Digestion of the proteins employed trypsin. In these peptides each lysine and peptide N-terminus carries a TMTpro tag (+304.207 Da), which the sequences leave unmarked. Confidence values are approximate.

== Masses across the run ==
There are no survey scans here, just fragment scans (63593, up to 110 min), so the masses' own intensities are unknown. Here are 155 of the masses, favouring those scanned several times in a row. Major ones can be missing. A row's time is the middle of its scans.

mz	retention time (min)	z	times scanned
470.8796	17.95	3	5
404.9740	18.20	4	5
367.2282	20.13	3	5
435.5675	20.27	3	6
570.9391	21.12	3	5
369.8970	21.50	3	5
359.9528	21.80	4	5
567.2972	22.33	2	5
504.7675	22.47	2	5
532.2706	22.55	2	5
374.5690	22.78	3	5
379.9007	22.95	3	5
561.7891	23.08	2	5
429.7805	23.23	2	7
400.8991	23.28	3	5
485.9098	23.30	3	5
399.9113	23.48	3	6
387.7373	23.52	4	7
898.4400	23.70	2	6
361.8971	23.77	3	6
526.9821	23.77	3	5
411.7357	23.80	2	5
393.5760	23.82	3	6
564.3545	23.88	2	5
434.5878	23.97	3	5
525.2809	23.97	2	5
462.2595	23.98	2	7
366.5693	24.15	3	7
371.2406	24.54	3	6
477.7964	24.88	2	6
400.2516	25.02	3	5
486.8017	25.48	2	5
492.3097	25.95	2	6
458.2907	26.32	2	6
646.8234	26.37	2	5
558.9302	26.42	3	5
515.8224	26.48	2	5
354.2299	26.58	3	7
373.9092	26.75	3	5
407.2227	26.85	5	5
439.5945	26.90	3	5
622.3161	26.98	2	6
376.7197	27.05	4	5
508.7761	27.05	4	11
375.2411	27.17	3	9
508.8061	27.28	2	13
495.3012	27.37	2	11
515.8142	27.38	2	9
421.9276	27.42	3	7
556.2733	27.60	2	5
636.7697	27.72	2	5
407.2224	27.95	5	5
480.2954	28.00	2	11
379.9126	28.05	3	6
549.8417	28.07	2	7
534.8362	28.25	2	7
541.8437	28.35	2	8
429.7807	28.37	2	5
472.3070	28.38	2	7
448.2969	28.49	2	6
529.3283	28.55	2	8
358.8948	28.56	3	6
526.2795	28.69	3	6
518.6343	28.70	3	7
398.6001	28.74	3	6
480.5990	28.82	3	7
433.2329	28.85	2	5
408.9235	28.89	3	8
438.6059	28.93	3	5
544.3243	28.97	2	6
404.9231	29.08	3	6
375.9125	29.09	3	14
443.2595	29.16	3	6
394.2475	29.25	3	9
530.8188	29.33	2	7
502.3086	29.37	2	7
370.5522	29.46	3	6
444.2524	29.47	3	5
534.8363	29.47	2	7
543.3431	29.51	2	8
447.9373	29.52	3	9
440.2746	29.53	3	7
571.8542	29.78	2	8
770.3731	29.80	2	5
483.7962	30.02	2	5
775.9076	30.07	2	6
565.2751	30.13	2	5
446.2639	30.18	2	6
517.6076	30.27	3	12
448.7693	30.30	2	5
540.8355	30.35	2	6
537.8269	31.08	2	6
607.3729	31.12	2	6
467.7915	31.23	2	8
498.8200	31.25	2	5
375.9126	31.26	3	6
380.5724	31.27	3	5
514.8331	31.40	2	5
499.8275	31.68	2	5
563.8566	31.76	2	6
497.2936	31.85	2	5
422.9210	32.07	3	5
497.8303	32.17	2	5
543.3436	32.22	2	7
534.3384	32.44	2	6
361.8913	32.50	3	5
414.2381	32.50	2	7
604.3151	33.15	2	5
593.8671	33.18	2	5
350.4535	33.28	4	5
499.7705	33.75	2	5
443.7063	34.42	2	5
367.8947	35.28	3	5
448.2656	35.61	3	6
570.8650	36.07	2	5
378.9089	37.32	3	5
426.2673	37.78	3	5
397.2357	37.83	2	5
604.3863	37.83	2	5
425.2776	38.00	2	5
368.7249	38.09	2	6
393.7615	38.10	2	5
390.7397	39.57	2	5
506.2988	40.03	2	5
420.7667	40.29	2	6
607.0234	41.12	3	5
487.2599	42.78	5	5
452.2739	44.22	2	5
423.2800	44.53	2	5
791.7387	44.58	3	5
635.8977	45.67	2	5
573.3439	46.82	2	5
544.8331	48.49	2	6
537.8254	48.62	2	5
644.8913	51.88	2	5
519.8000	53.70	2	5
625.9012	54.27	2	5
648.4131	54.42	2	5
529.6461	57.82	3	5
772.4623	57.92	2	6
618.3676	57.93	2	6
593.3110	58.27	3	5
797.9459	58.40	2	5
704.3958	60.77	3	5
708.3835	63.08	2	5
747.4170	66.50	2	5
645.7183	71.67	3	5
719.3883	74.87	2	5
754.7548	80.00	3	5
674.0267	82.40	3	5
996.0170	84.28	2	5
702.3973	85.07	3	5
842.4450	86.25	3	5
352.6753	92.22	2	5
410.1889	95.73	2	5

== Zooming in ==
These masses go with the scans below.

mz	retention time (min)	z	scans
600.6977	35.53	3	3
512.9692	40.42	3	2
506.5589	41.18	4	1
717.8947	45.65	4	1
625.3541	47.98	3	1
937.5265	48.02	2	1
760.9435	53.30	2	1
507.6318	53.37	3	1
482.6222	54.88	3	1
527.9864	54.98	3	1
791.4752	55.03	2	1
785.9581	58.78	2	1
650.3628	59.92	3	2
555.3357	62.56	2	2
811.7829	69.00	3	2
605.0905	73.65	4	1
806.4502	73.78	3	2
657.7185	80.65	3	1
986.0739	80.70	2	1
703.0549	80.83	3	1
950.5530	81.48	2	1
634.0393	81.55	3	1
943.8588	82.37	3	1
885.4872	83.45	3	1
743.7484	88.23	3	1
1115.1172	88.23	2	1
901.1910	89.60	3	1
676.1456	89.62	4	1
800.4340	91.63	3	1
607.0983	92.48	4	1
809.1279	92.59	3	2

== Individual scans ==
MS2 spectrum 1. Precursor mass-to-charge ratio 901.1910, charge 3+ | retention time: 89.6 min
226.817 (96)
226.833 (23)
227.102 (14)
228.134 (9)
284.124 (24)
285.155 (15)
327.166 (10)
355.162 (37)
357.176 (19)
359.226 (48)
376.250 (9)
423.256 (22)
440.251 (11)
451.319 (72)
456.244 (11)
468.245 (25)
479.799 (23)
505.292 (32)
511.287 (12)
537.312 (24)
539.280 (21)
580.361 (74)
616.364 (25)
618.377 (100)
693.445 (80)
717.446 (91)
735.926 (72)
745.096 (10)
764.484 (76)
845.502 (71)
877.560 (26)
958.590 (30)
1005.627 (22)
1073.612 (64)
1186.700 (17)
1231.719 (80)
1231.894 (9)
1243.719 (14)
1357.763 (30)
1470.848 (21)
Match: AEIVQLDLGNLPEGALALEK [near certain, 99%]
Assigned peaks:
b3+ 618.377
b4+ 717.446
y3+ 693.445
y9+ 1231.719
y4+ 764.484
y2+ 580.361
y1+ 451.319
b5+ 845.502
b7+ 1073.612
int(PEGA) 355.162
b2+ 505.292
b6+ 958.590
b10+ 1357.763
y5+ 877.560
int(PEGAL) 468.245
y9++ 616.364
int(PEG) 284.124
y7+ 1005.627
b11+ 1470.848
int(PEGALA) 539.280
int(QLD) 357.176
b8+ 1186.700
int(LGN) 285.155
b9+ 1243.719
int(PE) 227.102
int(VQLD) 456.244
b1+ 376.250
int(VQ) 228.134

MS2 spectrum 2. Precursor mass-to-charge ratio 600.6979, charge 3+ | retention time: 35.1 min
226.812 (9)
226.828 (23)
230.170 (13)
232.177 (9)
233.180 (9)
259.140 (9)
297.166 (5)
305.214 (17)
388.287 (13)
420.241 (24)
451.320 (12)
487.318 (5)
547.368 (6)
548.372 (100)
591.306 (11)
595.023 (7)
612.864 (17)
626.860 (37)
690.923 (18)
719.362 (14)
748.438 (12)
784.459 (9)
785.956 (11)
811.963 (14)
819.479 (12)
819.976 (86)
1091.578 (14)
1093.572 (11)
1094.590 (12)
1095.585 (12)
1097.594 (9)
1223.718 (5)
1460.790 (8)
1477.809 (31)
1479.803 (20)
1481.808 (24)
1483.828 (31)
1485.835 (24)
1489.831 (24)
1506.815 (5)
Match: N(deam)GNQTKPK [near certain, 99%]
Assigned peaks:
y2+ 548.372
b6++ 626.860
b1+ 420.241
y7++ 690.923
intact tag 305.214
b4+ 719.362
y1+ 451.320
b3+ 591.306
precursor-NH3+++ 595.023

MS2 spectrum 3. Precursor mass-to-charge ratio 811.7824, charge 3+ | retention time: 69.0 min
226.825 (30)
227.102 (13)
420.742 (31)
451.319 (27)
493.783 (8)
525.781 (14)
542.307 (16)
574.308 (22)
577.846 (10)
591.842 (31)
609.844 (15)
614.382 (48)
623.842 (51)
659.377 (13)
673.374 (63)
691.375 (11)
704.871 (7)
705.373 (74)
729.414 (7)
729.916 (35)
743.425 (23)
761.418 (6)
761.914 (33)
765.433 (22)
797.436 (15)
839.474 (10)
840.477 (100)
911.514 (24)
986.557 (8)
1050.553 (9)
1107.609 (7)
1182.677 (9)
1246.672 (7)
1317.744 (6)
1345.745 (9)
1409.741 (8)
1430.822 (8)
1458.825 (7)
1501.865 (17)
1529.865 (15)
Match: M(ox)REEIAPVYLAPEYK [near certain, 99%]
Assigned peaks:
y4+ 840.477
b9++ 705.373
b8++ 623.842
y2+ 614.382
b10++ 761.914
y4++ 420.742
y1+ 451.319
y5+ 911.514
y3+ 743.425
b7++ 574.308
b11-CH4SO+ 1529.865
b11++ 797.436
b6++ 525.781
int(PE) 227.102
b8-CH4SO+ 1182.677
b9-CH4SO+ 1345.745
b6+ 1050.553
b9+ 1409.741
b6-CH4SO+ 986.557
b10-CH4SO+ 1458.825
b8+ 1246.672

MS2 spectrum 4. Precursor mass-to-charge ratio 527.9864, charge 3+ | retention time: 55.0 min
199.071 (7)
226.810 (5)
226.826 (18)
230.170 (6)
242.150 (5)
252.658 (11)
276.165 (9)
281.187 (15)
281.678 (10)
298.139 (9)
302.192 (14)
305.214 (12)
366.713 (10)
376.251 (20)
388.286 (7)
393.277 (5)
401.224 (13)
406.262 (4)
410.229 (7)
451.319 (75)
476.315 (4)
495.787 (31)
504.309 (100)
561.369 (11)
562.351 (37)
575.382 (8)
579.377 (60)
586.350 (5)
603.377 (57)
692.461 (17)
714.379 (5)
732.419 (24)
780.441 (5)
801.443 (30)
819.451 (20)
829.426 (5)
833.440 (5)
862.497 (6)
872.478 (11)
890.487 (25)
Match: AQVESALQK [near certain, 99%]
Assigned peaks:
b2+ 504.309
y1+ 451.319
y2+ 579.377
b3+ 603.377
y2-NH3+ 562.351
b5-H2O+ 801.443
b6+ 890.487
b4+ 732.419
b1+ 376.251
b5+ 819.451
y3+ 692.461
intact tag 305.214
b6-H2O+ 872.478
y2-H2O+ 561.369
y2-NH3++ 281.678
a3+ 575.382
a6+ 862.497
int(LQ) 242.150
b3-NH3+ 586.350
a2+ 476.315

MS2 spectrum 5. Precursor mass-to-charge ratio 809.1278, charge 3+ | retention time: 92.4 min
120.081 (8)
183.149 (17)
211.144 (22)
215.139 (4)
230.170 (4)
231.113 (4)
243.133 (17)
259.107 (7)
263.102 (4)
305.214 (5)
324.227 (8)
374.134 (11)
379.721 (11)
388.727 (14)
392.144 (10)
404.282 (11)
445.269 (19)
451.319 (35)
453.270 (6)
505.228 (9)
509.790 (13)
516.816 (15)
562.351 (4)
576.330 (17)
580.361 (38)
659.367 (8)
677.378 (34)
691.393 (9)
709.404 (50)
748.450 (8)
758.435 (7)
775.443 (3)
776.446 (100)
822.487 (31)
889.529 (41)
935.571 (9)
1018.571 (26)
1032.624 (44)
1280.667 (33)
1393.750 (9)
Match: VGDTVIEFDLPLLEEK [near certain, 99%]
Assigned peaks:
b5+ 776.446
y3+ 709.404
y6+ 1032.624
b6+ 889.529
y2+ 580.361
y1+ 451.319
b4+ 677.378
b9+ 1280.667
y4+ 822.487
b7+ 1018.571
int(LP) 211.144
b3+ 576.330
int(LP-CO) 183.149
int(IE) 243.133
y6++ 516.816
int(EFD-H2O) 374.134
b1+ 404.282
int(EFD) 392.144
int(IEFD) 505.228
b10+ 1393.750
y5+ 935.571
y3-H2O+ 691.393
b4-H2O+ 659.367
int(LPL) 324.227
a5+ 748.450
imm(F) 120.081
b5-H2O+ 758.435
int(PLLE) 453.270
intact tag 305.214
y2-H2O+ 562.351
int(FD) 263.102
int(IE-CO) 215.139

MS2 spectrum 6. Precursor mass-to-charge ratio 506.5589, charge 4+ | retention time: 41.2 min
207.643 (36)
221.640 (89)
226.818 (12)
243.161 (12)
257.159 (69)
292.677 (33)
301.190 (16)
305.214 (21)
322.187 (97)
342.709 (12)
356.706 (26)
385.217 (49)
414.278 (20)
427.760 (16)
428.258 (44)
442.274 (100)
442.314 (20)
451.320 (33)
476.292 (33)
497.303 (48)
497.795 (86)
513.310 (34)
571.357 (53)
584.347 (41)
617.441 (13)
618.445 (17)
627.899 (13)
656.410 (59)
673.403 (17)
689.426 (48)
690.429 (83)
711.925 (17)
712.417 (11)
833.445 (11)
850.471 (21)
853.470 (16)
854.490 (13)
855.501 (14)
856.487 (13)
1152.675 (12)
Match: HAAQGLEEKK [near certain, 99%]
Assigned peaks:
b1+ 442.274
b1++ 221.640
b2++ 257.159
y6++ 656.410
y4++ 571.357
b5++ 385.217
b3+ 584.347
b2+ 513.310
y1+ 451.320
b3++ 292.677
b4++ 356.706
intact tag 305.214
y2++ 442.314
a1+ 414.278
y7-NH3++ 711.925
y5++ 627.899

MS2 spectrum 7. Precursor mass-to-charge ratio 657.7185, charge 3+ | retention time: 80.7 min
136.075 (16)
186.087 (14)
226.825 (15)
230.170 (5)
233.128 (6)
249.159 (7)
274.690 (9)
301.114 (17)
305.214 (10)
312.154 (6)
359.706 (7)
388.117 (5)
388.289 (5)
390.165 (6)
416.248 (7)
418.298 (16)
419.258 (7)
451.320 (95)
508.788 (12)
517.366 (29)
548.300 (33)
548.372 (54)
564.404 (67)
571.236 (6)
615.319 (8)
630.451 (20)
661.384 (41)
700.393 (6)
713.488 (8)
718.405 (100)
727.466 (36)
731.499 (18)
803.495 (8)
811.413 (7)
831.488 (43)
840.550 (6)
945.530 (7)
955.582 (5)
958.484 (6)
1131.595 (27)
Match: NELGINADLYLK [near certain, 99%]
Assigned peaks:
b4+ 718.405
y1+ 451.320
y2+ 564.404
b5+ 831.488
b3+ 661.384
y3+ 727.466
b2+ 548.300
b8+ 1131.595
int(NAD) 301.114
imm(Y) 136.075
int(NA) 186.087
intact tag 305.214
a5+ 803.495
b6+ 945.530
b1+ 419.258
y4+ 840.550
b4-H2O+ 700.393
y5+ 955.582

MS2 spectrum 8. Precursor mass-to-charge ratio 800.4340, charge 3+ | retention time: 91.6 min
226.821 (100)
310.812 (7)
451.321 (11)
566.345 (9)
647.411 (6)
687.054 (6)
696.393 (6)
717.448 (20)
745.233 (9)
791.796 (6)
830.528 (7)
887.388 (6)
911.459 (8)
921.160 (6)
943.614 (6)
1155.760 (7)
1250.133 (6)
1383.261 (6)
Match: DIIAILGMDELSEEDK [very likely, 90%]
Assigned peaks:
b4+ 717.448
y1+ 451.321
y2+ 566.345
y5+ 911.459
b5+ 830.528
b6+ 943.614

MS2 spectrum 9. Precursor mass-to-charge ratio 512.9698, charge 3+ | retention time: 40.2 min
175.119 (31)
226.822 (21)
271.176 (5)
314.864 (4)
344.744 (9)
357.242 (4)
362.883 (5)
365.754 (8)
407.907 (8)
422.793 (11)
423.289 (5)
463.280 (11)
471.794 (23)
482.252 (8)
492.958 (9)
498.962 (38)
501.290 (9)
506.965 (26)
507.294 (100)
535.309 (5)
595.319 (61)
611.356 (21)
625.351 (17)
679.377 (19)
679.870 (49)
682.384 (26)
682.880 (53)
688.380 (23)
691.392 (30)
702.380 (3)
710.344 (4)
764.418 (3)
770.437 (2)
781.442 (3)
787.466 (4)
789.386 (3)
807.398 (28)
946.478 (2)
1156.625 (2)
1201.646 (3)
Match: LRRPDGSYIR [near certain, 99%]
Assigned peaks:
precursor-NH3+++ 507.294
y5+ 595.319
y1+ 175.119
y7+ 807.398
precursor-H2O+++ 506.965
b5++ 471.794
b8++ 625.351
b5-NH3++ 463.280
y8++ 482.252
b3++ 365.754
b7-NH3++ 535.309
y2-NH3+ 271.176
y6+ 710.344
b3-NH3++ 357.242
y7-H2O+ 789.386
y8-NH3+ 946.478

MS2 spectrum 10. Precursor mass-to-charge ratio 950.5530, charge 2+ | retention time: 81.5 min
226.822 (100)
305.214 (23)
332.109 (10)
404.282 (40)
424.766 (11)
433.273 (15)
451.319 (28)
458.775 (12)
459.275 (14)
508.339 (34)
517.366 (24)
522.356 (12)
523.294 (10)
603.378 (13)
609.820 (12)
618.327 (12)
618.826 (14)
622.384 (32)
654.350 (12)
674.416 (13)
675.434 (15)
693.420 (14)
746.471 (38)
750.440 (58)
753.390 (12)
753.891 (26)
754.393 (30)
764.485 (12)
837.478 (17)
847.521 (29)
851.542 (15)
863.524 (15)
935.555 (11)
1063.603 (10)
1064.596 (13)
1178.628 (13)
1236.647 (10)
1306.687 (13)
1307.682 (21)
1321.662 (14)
Match: QVAAYLADEIAK [near certain, 99%]
Assigned peaks:
y4-H2O+ 746.471
y1+ 451.319
intact tag 305.214
b5+ 837.478
b1+ 433.273
b3+ 603.378
b4+ 674.416
y2+ 522.356
y4+ 764.485

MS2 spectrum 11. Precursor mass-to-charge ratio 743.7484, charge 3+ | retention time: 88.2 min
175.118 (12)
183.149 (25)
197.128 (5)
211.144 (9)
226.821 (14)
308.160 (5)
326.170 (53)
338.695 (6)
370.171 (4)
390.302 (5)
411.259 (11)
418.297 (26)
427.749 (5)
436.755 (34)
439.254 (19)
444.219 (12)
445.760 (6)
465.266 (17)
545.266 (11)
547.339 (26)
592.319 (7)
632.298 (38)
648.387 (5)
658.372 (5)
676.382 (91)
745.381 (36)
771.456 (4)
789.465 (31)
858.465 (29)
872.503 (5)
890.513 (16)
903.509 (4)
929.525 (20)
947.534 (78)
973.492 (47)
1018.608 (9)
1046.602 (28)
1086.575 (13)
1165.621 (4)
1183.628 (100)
Match: IEELTGVPIDIISTGPDR [near certain, 99%]
Assigned peaks:
y11+ 1183.628
b3+ 676.382
b6+ 947.534
int(PID) 326.170
y9+ 973.492
y6+ 632.298
y7+ 745.381
b4+ 789.465
y8+ 858.465
b7+ 1046.602
b2+ 547.339
b1+ 418.297
int(PI-CO) 183.149
b6-H2O+ 929.525
int(PIDI) 439.254
b5+ 890.513
y10+ 1086.575
y4+ 444.219
y1+ 175.118
y5+ 545.266
int(PI) 211.144
a7+ 1018.608
y11++ 592.319
a1+ 390.302
b3-H2O+ 658.372
a3+ 648.387
b5-H2O+ 872.503
int(VP) 197.128
y11-H2O+ 1165.621
y3-NH3+ 370.171
b4-H2O+ 771.456

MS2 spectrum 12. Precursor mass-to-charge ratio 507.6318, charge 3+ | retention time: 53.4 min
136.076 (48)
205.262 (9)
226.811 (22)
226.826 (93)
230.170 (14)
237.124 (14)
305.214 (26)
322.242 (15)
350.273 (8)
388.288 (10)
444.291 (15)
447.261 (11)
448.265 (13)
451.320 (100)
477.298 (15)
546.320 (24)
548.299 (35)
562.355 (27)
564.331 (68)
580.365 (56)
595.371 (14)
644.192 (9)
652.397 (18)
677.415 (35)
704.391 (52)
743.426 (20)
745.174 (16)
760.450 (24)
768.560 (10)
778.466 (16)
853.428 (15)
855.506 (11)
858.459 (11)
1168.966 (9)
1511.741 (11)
Match: TASLTYEK [near certain, 99%]
Assigned peaks:
y1+ 451.320
b3+ 564.331
y2+ 580.365
imm(Y) 136.076
b4+ 677.415
y2-H2O+ 562.355
intact tag 305.214
b3-H2O+ 546.320
b5-H2O+ 760.450
y3+ 743.426
b5+ 778.466
b2+ 477.298

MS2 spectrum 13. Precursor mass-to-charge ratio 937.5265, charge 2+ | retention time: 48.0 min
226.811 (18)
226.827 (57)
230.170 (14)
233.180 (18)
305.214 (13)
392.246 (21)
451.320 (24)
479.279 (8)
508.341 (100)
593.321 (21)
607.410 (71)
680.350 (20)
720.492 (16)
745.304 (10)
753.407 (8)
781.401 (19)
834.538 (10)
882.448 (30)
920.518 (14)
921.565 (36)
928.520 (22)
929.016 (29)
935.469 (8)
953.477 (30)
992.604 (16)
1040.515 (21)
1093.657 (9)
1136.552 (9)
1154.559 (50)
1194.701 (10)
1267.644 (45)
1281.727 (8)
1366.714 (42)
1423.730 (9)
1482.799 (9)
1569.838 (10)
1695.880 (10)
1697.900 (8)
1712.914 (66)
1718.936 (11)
Match: SSNSTTASNIVGK [near certain, 99%]
Assigned peaks:
y2+ 508.341
y3+ 607.410
b9+ 1154.559
b10+ 1267.644
b11+ 1366.714
y6+ 921.565
b7+ 953.477
b6+ 882.448
precursor-NH3++ 929.016
y1+ 451.320
precursor-H2O++ 928.520
b3+ 593.321
b8+ 1040.515
b1+ 392.246
b4+ 680.350
b5+ 781.401
y7+ 992.604
y4+ 720.492
intact tag 305.214
y9+ 1194.701
y5+ 834.538
y8+ 1093.657
y12+ 1482.799
b12+ 1423.730
b9-H2O+ 1136.552
y10+ 1281.727
b7-H2O+ 935.469
b2+ 479.279
a5+ 753.407

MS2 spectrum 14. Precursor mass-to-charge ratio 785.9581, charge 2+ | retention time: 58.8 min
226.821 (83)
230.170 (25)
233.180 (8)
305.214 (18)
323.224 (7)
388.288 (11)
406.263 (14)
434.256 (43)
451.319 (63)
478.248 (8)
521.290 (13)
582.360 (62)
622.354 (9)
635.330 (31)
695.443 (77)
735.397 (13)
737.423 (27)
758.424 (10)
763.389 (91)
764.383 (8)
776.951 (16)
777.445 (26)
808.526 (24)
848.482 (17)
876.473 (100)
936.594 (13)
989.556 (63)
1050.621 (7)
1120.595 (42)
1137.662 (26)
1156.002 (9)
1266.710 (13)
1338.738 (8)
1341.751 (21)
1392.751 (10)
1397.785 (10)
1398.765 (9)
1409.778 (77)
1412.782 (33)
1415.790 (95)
Match: ESNQILMK [near certain, 99%]
Assigned peaks:
b5+ 876.473
b4+ 763.389
y3+ 695.443
b6+ 989.556
y1+ 451.319
y2+ 582.360
b1+ 434.256
b7+ 1120.595
b3+ 635.330
y7+ 1137.662
precursor-NH3++ 777.445
y4+ 808.526
intact tag 305.214
a5+ 848.482
precursor-H2O++ 776.951
a1+ 406.263
b2+ 521.290
y5+ 936.594
a4+ 735.397
y6+ 1050.621

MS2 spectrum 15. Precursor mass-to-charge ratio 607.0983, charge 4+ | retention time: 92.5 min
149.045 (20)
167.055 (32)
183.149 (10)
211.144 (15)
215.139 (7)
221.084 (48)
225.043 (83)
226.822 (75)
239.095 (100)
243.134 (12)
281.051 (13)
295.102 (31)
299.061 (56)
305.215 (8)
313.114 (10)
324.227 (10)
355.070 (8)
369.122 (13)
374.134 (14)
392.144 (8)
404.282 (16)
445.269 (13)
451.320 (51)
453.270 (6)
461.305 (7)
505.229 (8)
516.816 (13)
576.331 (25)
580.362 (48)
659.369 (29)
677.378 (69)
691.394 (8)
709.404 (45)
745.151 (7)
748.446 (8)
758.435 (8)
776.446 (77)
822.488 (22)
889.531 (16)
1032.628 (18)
The same neutral mass as scan 5, at another charge and at about the same time. The peaks in common include that scan's b5+, b6+, y1+, y2+, y3+, y4+, y6+ and y6++.
Match: VGDTVIEFDLPLLEEK [near certain, 99%]
Assigned peaks:
b5+ 776.446
b4+ 677.378
y1+ 451.320
y2+ 580.362
y3+ 709.404
b4-H2O+ 659.369
b3+ 576.331
y4+ 822.488
y6+ 1032.628
b1+ 404.282
b6+ 889.531
int(LP) 211.144
int(EFD-H2O) 374.134
y6++ 516.816
int(IE) 243.134
int(LPL) 324.227
int(LP-CO) 183.149
b5-H2O+ 758.435
int(EFD) 392.144
int(IEFD) 505.229
intact tag 305.215
y3-H2O+ 691.394
int(IE-CO) 215.139
b2+ 461.305
int(PLLE) 453.270

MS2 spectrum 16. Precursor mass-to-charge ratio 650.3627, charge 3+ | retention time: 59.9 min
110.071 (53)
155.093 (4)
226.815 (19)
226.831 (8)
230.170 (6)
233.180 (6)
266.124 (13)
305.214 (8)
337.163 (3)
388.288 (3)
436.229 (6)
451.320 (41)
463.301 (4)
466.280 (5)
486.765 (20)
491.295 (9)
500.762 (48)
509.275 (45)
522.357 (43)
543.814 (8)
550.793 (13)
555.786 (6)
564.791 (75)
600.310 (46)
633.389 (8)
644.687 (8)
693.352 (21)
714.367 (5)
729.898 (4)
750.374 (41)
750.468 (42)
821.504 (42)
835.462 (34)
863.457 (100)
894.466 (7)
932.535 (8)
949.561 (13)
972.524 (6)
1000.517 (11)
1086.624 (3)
Match: WSDGLHQAVEAK [near certain, 99%]
Assigned peaks:
b5+ 863.457
b7++ 564.791
imm(H) 110.071
b6++ 500.762
b8++ 600.310
y2+ 522.357
y4+ 750.468
y5+ 821.504
y1+ 451.320
b4+ 750.374
a5+ 835.462
b3+ 693.352
y6+ 949.561
int(HQ) 266.124
b6+ 1000.517
b1+ 491.295
precursor-NH3+++ 644.687
intact tag 305.214
y6-NH3+ 932.535
y3-H2O+ 633.389
y7++ 543.814
b7-H2O++ 555.786
a6+ 972.524
int(GLHQ) 436.229
y6-H2O++ 466.280
b10++ 714.367
y11++ 729.898
a1+ 463.301
y7+ 1086.624
int(HQA) 337.163

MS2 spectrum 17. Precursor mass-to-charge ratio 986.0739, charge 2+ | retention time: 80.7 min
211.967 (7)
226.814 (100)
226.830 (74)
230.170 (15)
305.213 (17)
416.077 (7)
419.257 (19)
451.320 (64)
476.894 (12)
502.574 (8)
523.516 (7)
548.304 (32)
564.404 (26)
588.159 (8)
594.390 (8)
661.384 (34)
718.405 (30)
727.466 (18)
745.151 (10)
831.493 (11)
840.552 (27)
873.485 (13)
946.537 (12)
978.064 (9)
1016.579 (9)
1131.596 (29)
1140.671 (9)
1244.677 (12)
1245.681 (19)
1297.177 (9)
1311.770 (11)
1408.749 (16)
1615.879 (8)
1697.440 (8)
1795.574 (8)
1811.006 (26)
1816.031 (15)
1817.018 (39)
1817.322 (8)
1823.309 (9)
The same neutral mass as scan 7, at another charge and at about the same time. The peaks in common include scan 7's b3+, b4+, b5+, b8+, y1+, y2+, y3+ and y4+.
Match: NELGINADLYLK [near certain, 99%]
Assigned peaks:
y1+ 451.320
b3+ 661.384
b2+ 548.304
b4+ 718.405
b8+ 1131.596
y4+ 840.552
y2+ 564.404
b1+ 419.257
y3+ 727.466
intact tag 305.213
b9+ 1244.677
b5+ 831.493
b7+ 1016.579
y7+ 1140.671

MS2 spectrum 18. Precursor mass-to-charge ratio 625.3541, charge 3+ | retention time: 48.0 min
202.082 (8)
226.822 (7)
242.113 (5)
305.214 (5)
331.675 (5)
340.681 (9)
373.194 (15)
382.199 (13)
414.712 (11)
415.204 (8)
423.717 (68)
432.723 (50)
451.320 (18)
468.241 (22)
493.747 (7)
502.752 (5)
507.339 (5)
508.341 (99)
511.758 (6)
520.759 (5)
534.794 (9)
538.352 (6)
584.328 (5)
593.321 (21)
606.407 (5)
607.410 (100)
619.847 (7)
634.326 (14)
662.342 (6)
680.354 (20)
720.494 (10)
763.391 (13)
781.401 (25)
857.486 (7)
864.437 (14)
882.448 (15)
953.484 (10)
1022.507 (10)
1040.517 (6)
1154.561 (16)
The same neutral mass as scan 13, in a different charge state and at about the same time. The peaks in common include that scan's b6+, b7+, b8+, b9+, y1+, y2+, y3+ and y4+.
Match: SSNSTTASNIVGK [near certain, 99%]
Assigned peaks:
y3+ 607.410
y2+ 508.341
b5+ 781.401
b3+ 593.321
b4+ 680.354
y1+ 451.320
b9+ 1154.561
b6+ 882.448
b6-H2O+ 864.437
b5-H2O+ 763.391
b7+ 953.484
b8-H2O+ 1022.507
y4+ 720.494
int(SN) 202.082
b4-H2O+ 662.342
b8+ 1040.517
intact tag 305.214

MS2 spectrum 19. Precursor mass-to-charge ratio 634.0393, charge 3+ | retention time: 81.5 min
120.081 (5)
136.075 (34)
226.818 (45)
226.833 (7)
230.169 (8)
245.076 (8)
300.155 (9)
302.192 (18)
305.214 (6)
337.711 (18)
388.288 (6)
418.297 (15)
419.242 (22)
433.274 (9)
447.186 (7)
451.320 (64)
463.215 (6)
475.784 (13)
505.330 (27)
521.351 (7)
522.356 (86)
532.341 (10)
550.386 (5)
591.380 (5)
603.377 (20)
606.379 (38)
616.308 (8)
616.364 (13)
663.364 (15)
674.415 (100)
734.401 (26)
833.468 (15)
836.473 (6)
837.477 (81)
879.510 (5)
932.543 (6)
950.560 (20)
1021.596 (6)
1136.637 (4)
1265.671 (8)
Same neutral mass as scan 10, in a different charge state and at about the same time. The peaks in common include that scan's b1+, b3+, b4+, b5+, y1+ and y2+.
Match: QVAAYLADEIAK [near certain, 99%]
Assigned peaks:
b4+ 674.415
y2+ 522.356
b5+ 837.477
y1+ 451.320
imm(Y) 136.075
y2-NH3+ 505.330
b3+ 603.377
b6+ 950.560
b2+ 532.341
b1+ 433.274
int(LAD) 300.155
b9+ 1265.671
int(DE) 245.076
intact tag 305.214
b7+ 1021.596
b6-H2O+ 932.543
int(YLAD) 463.215
y5+ 879.510
b8+ 1136.637

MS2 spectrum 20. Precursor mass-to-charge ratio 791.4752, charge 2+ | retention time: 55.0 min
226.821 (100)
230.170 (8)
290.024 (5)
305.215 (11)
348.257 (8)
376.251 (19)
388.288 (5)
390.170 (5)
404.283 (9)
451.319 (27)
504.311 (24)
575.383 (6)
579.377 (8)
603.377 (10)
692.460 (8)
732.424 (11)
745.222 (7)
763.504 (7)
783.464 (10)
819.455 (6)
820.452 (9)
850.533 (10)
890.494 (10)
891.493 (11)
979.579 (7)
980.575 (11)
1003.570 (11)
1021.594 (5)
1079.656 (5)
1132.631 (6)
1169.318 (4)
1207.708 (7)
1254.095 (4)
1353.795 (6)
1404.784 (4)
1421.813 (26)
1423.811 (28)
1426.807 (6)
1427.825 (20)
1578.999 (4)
Same neutral mass as scan 4, at another charge and at about the same time. Shared peaks include that scan's b2+, b3+, b4+, b5+, b6+, y1+, y2+ and y3+.
Match: AQVESALQK [near certain, 99%]
Assigned peaks:
y1+ 451.319
b2+ 504.311
b1+ 376.251
b4+ 732.424
intact tag 305.215
b7+ 1003.570
b6+ isotope 891.493
b6+ 890.494
y5+ 850.533
b3+ 603.377
y3+ 692.460
a1+ 348.257
y2+ 579.377
y6+ 979.579
y4+ 763.504
b5+ 819.455
a3+ 575.383

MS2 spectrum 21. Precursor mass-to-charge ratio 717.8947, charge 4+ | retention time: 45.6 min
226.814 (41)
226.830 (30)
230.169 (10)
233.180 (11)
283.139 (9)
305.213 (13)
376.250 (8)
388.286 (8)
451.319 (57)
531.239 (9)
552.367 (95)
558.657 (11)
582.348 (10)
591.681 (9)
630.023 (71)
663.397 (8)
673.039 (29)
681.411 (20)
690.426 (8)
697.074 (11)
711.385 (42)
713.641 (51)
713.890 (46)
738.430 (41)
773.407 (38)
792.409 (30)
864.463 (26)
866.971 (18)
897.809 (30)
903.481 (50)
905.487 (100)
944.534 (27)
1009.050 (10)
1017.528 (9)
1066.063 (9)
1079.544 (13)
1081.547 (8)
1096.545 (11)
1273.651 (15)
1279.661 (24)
Match: AQRPAKYSYVDENGETK [near certain, 99%]
Assigned peaks:
y2+ 552.367
b11+++ 630.023
y1+ 451.319
precursor-NH3++++ 713.641
precursor-NH3++++ isotope 713.890
y4+ 738.430
b12+++ 673.039
b11++ 944.534
y3+ 681.411
intact tag 305.213
b9+++ 558.657
y7+ 1096.545
b12++ 1009.050
b10+++ 591.681
b13++ 1066.063
b1+ 376.250
y3-H2O+ 663.397

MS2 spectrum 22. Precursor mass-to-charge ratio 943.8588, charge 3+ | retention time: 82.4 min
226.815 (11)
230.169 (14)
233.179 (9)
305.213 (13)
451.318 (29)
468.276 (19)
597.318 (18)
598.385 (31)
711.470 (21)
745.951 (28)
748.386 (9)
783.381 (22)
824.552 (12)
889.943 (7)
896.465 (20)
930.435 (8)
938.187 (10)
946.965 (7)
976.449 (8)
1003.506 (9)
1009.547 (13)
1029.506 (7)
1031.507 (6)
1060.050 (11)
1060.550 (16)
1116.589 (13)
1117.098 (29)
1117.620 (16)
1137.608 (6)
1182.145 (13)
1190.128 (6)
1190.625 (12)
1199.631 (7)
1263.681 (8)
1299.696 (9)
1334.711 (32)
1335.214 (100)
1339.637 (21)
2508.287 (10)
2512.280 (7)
Match: YEGEIIQSDRPGENILLFK [near certain, 99%]
Assigned peaks:
y2+ 598.385
y1+ 451.318
b17++ isotope 1117.098
y10++ 745.951
b4+ 783.381
y3+ 711.470
b5+ 896.465
b1+ 468.276
b2+ 597.318
b16++ isotope 1060.550
intact tag 305.213
b6+ 1009.547
b17++ 1116.589
b18++ isotope 1190.625
y4+ 824.552
b16++ 1060.050
precursor-NH3+++ 938.187
b10++ 748.386
b15++ 1003.506
b14++ 946.965
b13++ 889.943
b7+ 1137.608
b18++ 1190.128

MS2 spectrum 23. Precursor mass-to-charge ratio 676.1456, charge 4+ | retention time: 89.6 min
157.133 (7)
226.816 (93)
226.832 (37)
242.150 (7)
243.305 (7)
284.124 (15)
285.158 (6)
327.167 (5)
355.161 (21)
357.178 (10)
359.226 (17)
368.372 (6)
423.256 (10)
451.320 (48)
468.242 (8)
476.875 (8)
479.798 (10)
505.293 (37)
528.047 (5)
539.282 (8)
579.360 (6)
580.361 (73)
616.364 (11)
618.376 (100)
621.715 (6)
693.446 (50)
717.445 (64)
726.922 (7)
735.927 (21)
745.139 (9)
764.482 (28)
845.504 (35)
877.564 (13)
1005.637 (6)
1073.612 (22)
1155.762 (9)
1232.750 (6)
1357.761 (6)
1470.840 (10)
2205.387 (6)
Same neutral mass as scan 1, at another charge and at about the same time. The peaks in common include scan 1's b10+, b11+, y1+, y2+, y3+, y4+, y5+ and y9++.
Match: AEIVQLDLGNLPEGALALEK [near certain, 99%]
Assigned peaks:
b3+ 618.376
y2+ 580.361
b4+ 717.445
y3+ 693.446
y1+ 451.320
b2+ 505.293
b5+ 845.504
y4+ 764.482
b7+ 1073.612
int(PEGA) 355.161
int(PEG) 284.124
y5+ 877.564
y9++ 616.364
b11+ 1470.840
int(QLD) 357.178
int(PEGALA) 539.282
int(PEGAL) 468.242
int(QL) 242.150
b10+ 1357.761
int(LGN) 285.158

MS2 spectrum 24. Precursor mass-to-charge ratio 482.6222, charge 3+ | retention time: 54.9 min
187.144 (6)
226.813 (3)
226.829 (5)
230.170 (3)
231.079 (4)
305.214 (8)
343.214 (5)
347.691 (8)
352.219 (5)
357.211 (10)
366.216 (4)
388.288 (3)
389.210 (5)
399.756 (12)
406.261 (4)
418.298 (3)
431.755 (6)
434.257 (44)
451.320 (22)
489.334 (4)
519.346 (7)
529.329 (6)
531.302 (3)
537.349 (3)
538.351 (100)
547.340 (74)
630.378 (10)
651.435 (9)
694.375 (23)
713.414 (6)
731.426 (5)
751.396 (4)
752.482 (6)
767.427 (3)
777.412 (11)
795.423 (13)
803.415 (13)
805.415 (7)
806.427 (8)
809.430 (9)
Match: ELM(ox)TISK [near certain, 99%]
Assigned peaks:
y2+ 538.351
b2+ 547.340
b1+ 434.257
b3+ 694.375
y1+ 451.320
b4+ 795.423
b4-H2O+ 777.412
b3-CH4SO+ 630.378
y3+ 651.435
intact tag 305.214
a2+ 519.346
y4+ 752.482
b2-H2O+ 529.329
b4-CH4SO+ 731.426
a1+ 406.261
a4+ 767.427

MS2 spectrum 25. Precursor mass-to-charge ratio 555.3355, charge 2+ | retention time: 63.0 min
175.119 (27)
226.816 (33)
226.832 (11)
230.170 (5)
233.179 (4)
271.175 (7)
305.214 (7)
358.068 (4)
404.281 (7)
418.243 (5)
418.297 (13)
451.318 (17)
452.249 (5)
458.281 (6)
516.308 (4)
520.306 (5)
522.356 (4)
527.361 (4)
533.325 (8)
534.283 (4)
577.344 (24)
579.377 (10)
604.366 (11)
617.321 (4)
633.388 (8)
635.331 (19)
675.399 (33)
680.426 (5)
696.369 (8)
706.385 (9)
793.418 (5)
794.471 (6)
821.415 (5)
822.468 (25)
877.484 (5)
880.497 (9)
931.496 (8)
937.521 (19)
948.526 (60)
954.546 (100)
Match: VEAAFIR [near certain, 99%]
Assigned peaks:
b4+ 675.399
y1+ 175.119
b5+ 822.468
y5+ 577.344
b3+ 604.366
y6+ 706.385
b2+ 533.325
y2-NH3+ 271.175
intact tag 305.214
b1+ 404.281
a5+ 794.471
y3-NH3+ 418.243

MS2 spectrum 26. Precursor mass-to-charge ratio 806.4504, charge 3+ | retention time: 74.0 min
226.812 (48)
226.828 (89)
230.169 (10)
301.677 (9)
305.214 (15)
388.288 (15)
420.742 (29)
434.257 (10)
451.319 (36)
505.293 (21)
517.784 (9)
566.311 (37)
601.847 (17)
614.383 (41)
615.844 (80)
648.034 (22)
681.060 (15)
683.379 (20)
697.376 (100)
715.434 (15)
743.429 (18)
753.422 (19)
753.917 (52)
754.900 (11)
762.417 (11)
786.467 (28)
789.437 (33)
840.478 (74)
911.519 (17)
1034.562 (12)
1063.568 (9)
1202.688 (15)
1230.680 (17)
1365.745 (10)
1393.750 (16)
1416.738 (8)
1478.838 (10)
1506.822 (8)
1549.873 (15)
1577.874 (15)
Relative to scan 3, this peptide measures about 16.00 Da lighter. Recurring here: that scan's y1+, y2+, y3+, y4+, y4++ and y5+. Moved by the same mass, divided by the ion's charge: that scan's b6+ to 1034.562, b6++ to 517.784, b7++ to 566.311, b8+ to 1230.680, b8++ to 615.844.
Match: MREEIAPVYLAPEYK [near certain, 99%]
Assigned peaks:
b9++ 697.376
b8++ 615.844
y4+ 840.478
b10++ 753.917
y2+ 614.383
b7++ 566.311
y1+ 451.319
b11++ 789.437
y4++ 420.742
y3+ 743.429
b8+ 1230.680
y5+ 911.519
b9+ 1393.750
a8+ 1202.688
b11+ 1577.874
a11+ 1549.873
intact tag 305.214
b6+ 1034.562
a9+ 1365.745
a10+ 1478.838
b6++ 517.784
b10+ 1506.822

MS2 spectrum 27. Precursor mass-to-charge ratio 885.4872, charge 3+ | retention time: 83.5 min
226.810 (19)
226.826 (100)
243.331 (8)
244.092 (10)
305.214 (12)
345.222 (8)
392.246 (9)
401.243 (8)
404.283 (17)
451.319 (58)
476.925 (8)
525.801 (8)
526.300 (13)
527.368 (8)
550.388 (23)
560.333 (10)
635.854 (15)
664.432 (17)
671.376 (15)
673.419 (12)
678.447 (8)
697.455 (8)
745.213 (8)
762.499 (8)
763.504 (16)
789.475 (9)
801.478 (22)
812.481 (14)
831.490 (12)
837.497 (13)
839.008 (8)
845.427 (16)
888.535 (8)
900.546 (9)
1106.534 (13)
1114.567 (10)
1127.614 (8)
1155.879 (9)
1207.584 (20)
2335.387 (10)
Match: SPALQVQNQAWSEVDFVK [near certain, 99%]
Assigned peaks:
y1+ 451.319
y2+ 550.388
b5+ 801.478
y4+ 812.481
intact tag 305.214
b4+ 673.419
b3+ 560.333
b1+ 392.246
b6+ 900.546
y3+ 697.455
y7+ 1127.614
Probably mixed in: VLFVNEDTEVTNFGEHLAYR (3+), giving b3+ 664.432, b4+ 763.504, y7+ 845.427, y9+ 1106.534, y10+ 1207.584

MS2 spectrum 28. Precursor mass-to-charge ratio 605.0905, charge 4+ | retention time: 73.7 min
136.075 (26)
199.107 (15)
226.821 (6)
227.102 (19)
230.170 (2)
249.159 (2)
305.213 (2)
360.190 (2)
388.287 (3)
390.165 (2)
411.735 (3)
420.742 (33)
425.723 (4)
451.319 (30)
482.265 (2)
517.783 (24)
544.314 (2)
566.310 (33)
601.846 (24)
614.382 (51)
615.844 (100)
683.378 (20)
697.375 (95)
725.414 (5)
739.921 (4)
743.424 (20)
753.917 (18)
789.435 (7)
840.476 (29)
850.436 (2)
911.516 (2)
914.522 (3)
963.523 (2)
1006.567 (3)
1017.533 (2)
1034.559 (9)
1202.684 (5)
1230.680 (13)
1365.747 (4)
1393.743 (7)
Same neutral mass as scan 26, at another charge and at about the same time. Recurring here: scan 26's b10++, b11++, y1+, y2+, y3+, y4+, y4++ and y5+.
Match: MREEIAPVYLAPEYK [near certain, 99%]
Assigned peaks:
b8++ 615.844
b9++ 697.375
y2+ 614.382
b7++ 566.310
y4++ 420.742
y1+ 451.319
y4+ 840.476
imm(Y) 136.075
b6++ 517.783
y3+ 743.424
int(PE) 227.102
b10++ 753.917
int(PE-CO) 199.107
b8+ 1230.680
b6+ 1034.559
b9+ 1393.743
b11++ 789.435
a8+ 1202.684
y3-H2O+ 725.414
a9+ 1365.747
b4++ 425.723
y4-H2O++ 411.735
a6+ 1006.567
y5+ 911.516
int(PEY) 390.165
b6-NH3+ 1017.533
b5++ 482.265
int(PVYLA) 544.314
int(PVY) 360.190
intact tag 305.213
b5+ 963.523
b4+ 850.436

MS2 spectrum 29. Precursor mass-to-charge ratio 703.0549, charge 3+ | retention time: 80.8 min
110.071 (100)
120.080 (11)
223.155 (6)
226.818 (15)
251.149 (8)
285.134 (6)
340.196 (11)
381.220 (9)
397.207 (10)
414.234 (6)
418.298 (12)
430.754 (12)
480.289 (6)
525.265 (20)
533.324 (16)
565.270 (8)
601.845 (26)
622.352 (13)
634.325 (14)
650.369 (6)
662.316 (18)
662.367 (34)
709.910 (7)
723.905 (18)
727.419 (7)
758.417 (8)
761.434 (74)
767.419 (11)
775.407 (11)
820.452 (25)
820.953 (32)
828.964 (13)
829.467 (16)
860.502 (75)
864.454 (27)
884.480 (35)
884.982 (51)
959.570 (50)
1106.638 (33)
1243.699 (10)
Match: IDEVVVFHPLGEQHIA [near certain, 99%]
Assigned peaks:
imm(H) 110.071
b5+ 860.502
b4+ 761.434
b13++ isotope 884.982
b6+ 959.570
b13++ 884.480
b3+ 662.367
b7+ 1106.638
b12++ isotope 820.953
y8+ 864.454
b12++ 820.452
int(PLGEQ) 525.265
b2+ 533.324
b8++ 622.352
b1+ 418.298
imm(F) 120.080
y3+ 340.196
b8+ 1243.699
int(PLGE) 397.207
int(HI) 251.149
b10++ 727.419
int(FH) 285.134
int(HI-CO) 223.155

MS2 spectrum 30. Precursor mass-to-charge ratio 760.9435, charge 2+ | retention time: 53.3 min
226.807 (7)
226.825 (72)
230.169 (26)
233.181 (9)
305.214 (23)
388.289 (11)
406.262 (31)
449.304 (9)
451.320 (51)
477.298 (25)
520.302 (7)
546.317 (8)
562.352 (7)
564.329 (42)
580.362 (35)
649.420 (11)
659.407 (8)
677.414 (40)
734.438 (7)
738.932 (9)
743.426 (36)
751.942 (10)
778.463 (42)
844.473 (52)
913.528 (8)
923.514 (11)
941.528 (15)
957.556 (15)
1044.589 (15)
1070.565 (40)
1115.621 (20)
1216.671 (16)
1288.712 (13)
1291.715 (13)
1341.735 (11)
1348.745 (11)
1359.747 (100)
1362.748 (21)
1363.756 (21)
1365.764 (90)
Same neutral mass as scan 12, at another charge and at about the same time. Shared peaks include that scan's b2+, b3+, b4+, b5+, y1+, y2+ and y3+.
Match: TASLTYEK [near certain, 99%]
Assigned peaks:
y4+ 844.473
y1+ 451.320
b3+ 564.329
b5+ 778.463
b4+ 677.414
b7+ 1070.565
y3+ 743.426
y2+ 580.362
b1+ 406.262
b2+ 477.298
intact tag 305.214
y7+ 1115.621
b6+ 941.528
y5+ 957.556
y6+ 1044.589
a4+ 649.420
b6-H2O+ 923.514
precursor-H2O++ 751.942
a2+ 449.304
a6+ 913.528
b3-H2O+ 546.317
b4-H2O+ 659.407
y2-H2O+ 562.352

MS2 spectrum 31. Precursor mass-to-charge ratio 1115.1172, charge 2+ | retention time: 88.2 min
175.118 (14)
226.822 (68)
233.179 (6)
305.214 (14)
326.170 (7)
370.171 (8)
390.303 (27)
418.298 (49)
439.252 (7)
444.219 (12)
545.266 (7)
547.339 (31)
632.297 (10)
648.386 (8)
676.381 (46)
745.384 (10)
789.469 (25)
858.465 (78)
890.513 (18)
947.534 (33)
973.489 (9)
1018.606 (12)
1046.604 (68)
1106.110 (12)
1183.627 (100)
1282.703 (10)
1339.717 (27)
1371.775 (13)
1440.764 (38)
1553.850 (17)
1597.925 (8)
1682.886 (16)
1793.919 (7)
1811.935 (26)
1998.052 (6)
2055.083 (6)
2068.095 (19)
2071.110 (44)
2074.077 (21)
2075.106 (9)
The same neutral mass as scan 11, in a different charge state and at about the same time. The peaks in common include that scan's y1+, y4+, y5+, y6+, y7+, y8+, y9+ and y11+.
Match: IEELTGVPIDIISTGPDR [near certain, 99%]
Assigned peaks:
y11+ 1183.627
y8+ 858.465
b7+ 1046.604
b1+ 418.298
b3+ 676.381
y14+ 1440.764
b6+ 947.534
b2+ 547.339
y13+ 1339.717
a1+ 390.303
y17+ 1811.935
b4+ 789.469
b5+ 890.513
y15+ 1553.850
y16+ 1682.886
y1+ 175.118
intact tag 305.214
b10+ 1371.775
y4+ 444.219
a7+ 1018.606
precursor-H2O++ 1106.110
y6+ 632.297
y12+ 1282.703
y7+ 745.384
y9+ 973.489
b12+ 1597.925
y3-NH3+ 370.171
a3+ 648.386
int(PIDI) 439.252
int(PID) 326.170
y17-H2O+ 1793.919
y5+ 545.266

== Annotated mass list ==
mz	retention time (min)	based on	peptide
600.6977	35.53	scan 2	N(deam)GNQTKPK
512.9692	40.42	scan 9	LRRPDGSYIR
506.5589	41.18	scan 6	HAAQGLEEKK
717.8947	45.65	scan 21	AQRPAKYSYVDENGETK
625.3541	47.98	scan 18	SSNSTTASNIVGK
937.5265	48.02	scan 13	SSNSTTASNIVGK
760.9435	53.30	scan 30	TASLTYEK
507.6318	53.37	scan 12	TASLTYEK
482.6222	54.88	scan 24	ELM(ox)TISK
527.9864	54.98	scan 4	AQVESALQK
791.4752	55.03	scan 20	AQVESALQK
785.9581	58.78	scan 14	ESNQILMK
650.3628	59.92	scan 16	WSDGLHQAVEAK
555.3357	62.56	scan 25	VEAAFIR
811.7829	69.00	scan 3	M(ox)REEIAPVYLAPEYK
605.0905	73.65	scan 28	MREEIAPVYLAPEYK
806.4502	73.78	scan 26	MREEIAPVYLAPEYK
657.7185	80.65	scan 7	NELGINADLYLK
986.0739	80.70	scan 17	NELGINADLYLK
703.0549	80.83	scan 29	IDEVVVFHPLGEQHIA
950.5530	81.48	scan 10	QVAAYLADEIAK
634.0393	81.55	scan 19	QVAAYLADEIAK
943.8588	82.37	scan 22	YEGEIIQSDRPGENILLFK
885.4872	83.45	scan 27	SPALQVQNQAWSEVDFVK
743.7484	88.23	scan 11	IEELTGVPIDIISTGPDR
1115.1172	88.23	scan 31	IEELTGVPIDIISTGPDR
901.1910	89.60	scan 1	AEIVQLDLGNLPEGALALEK
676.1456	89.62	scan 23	AEIVQLDLGNLPEGALALEK
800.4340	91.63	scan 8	DIIAILGMDELSEEDK
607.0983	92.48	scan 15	VGDTVIEFDLPLLEEK
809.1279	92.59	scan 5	VGDTVIEFDLPLLEEK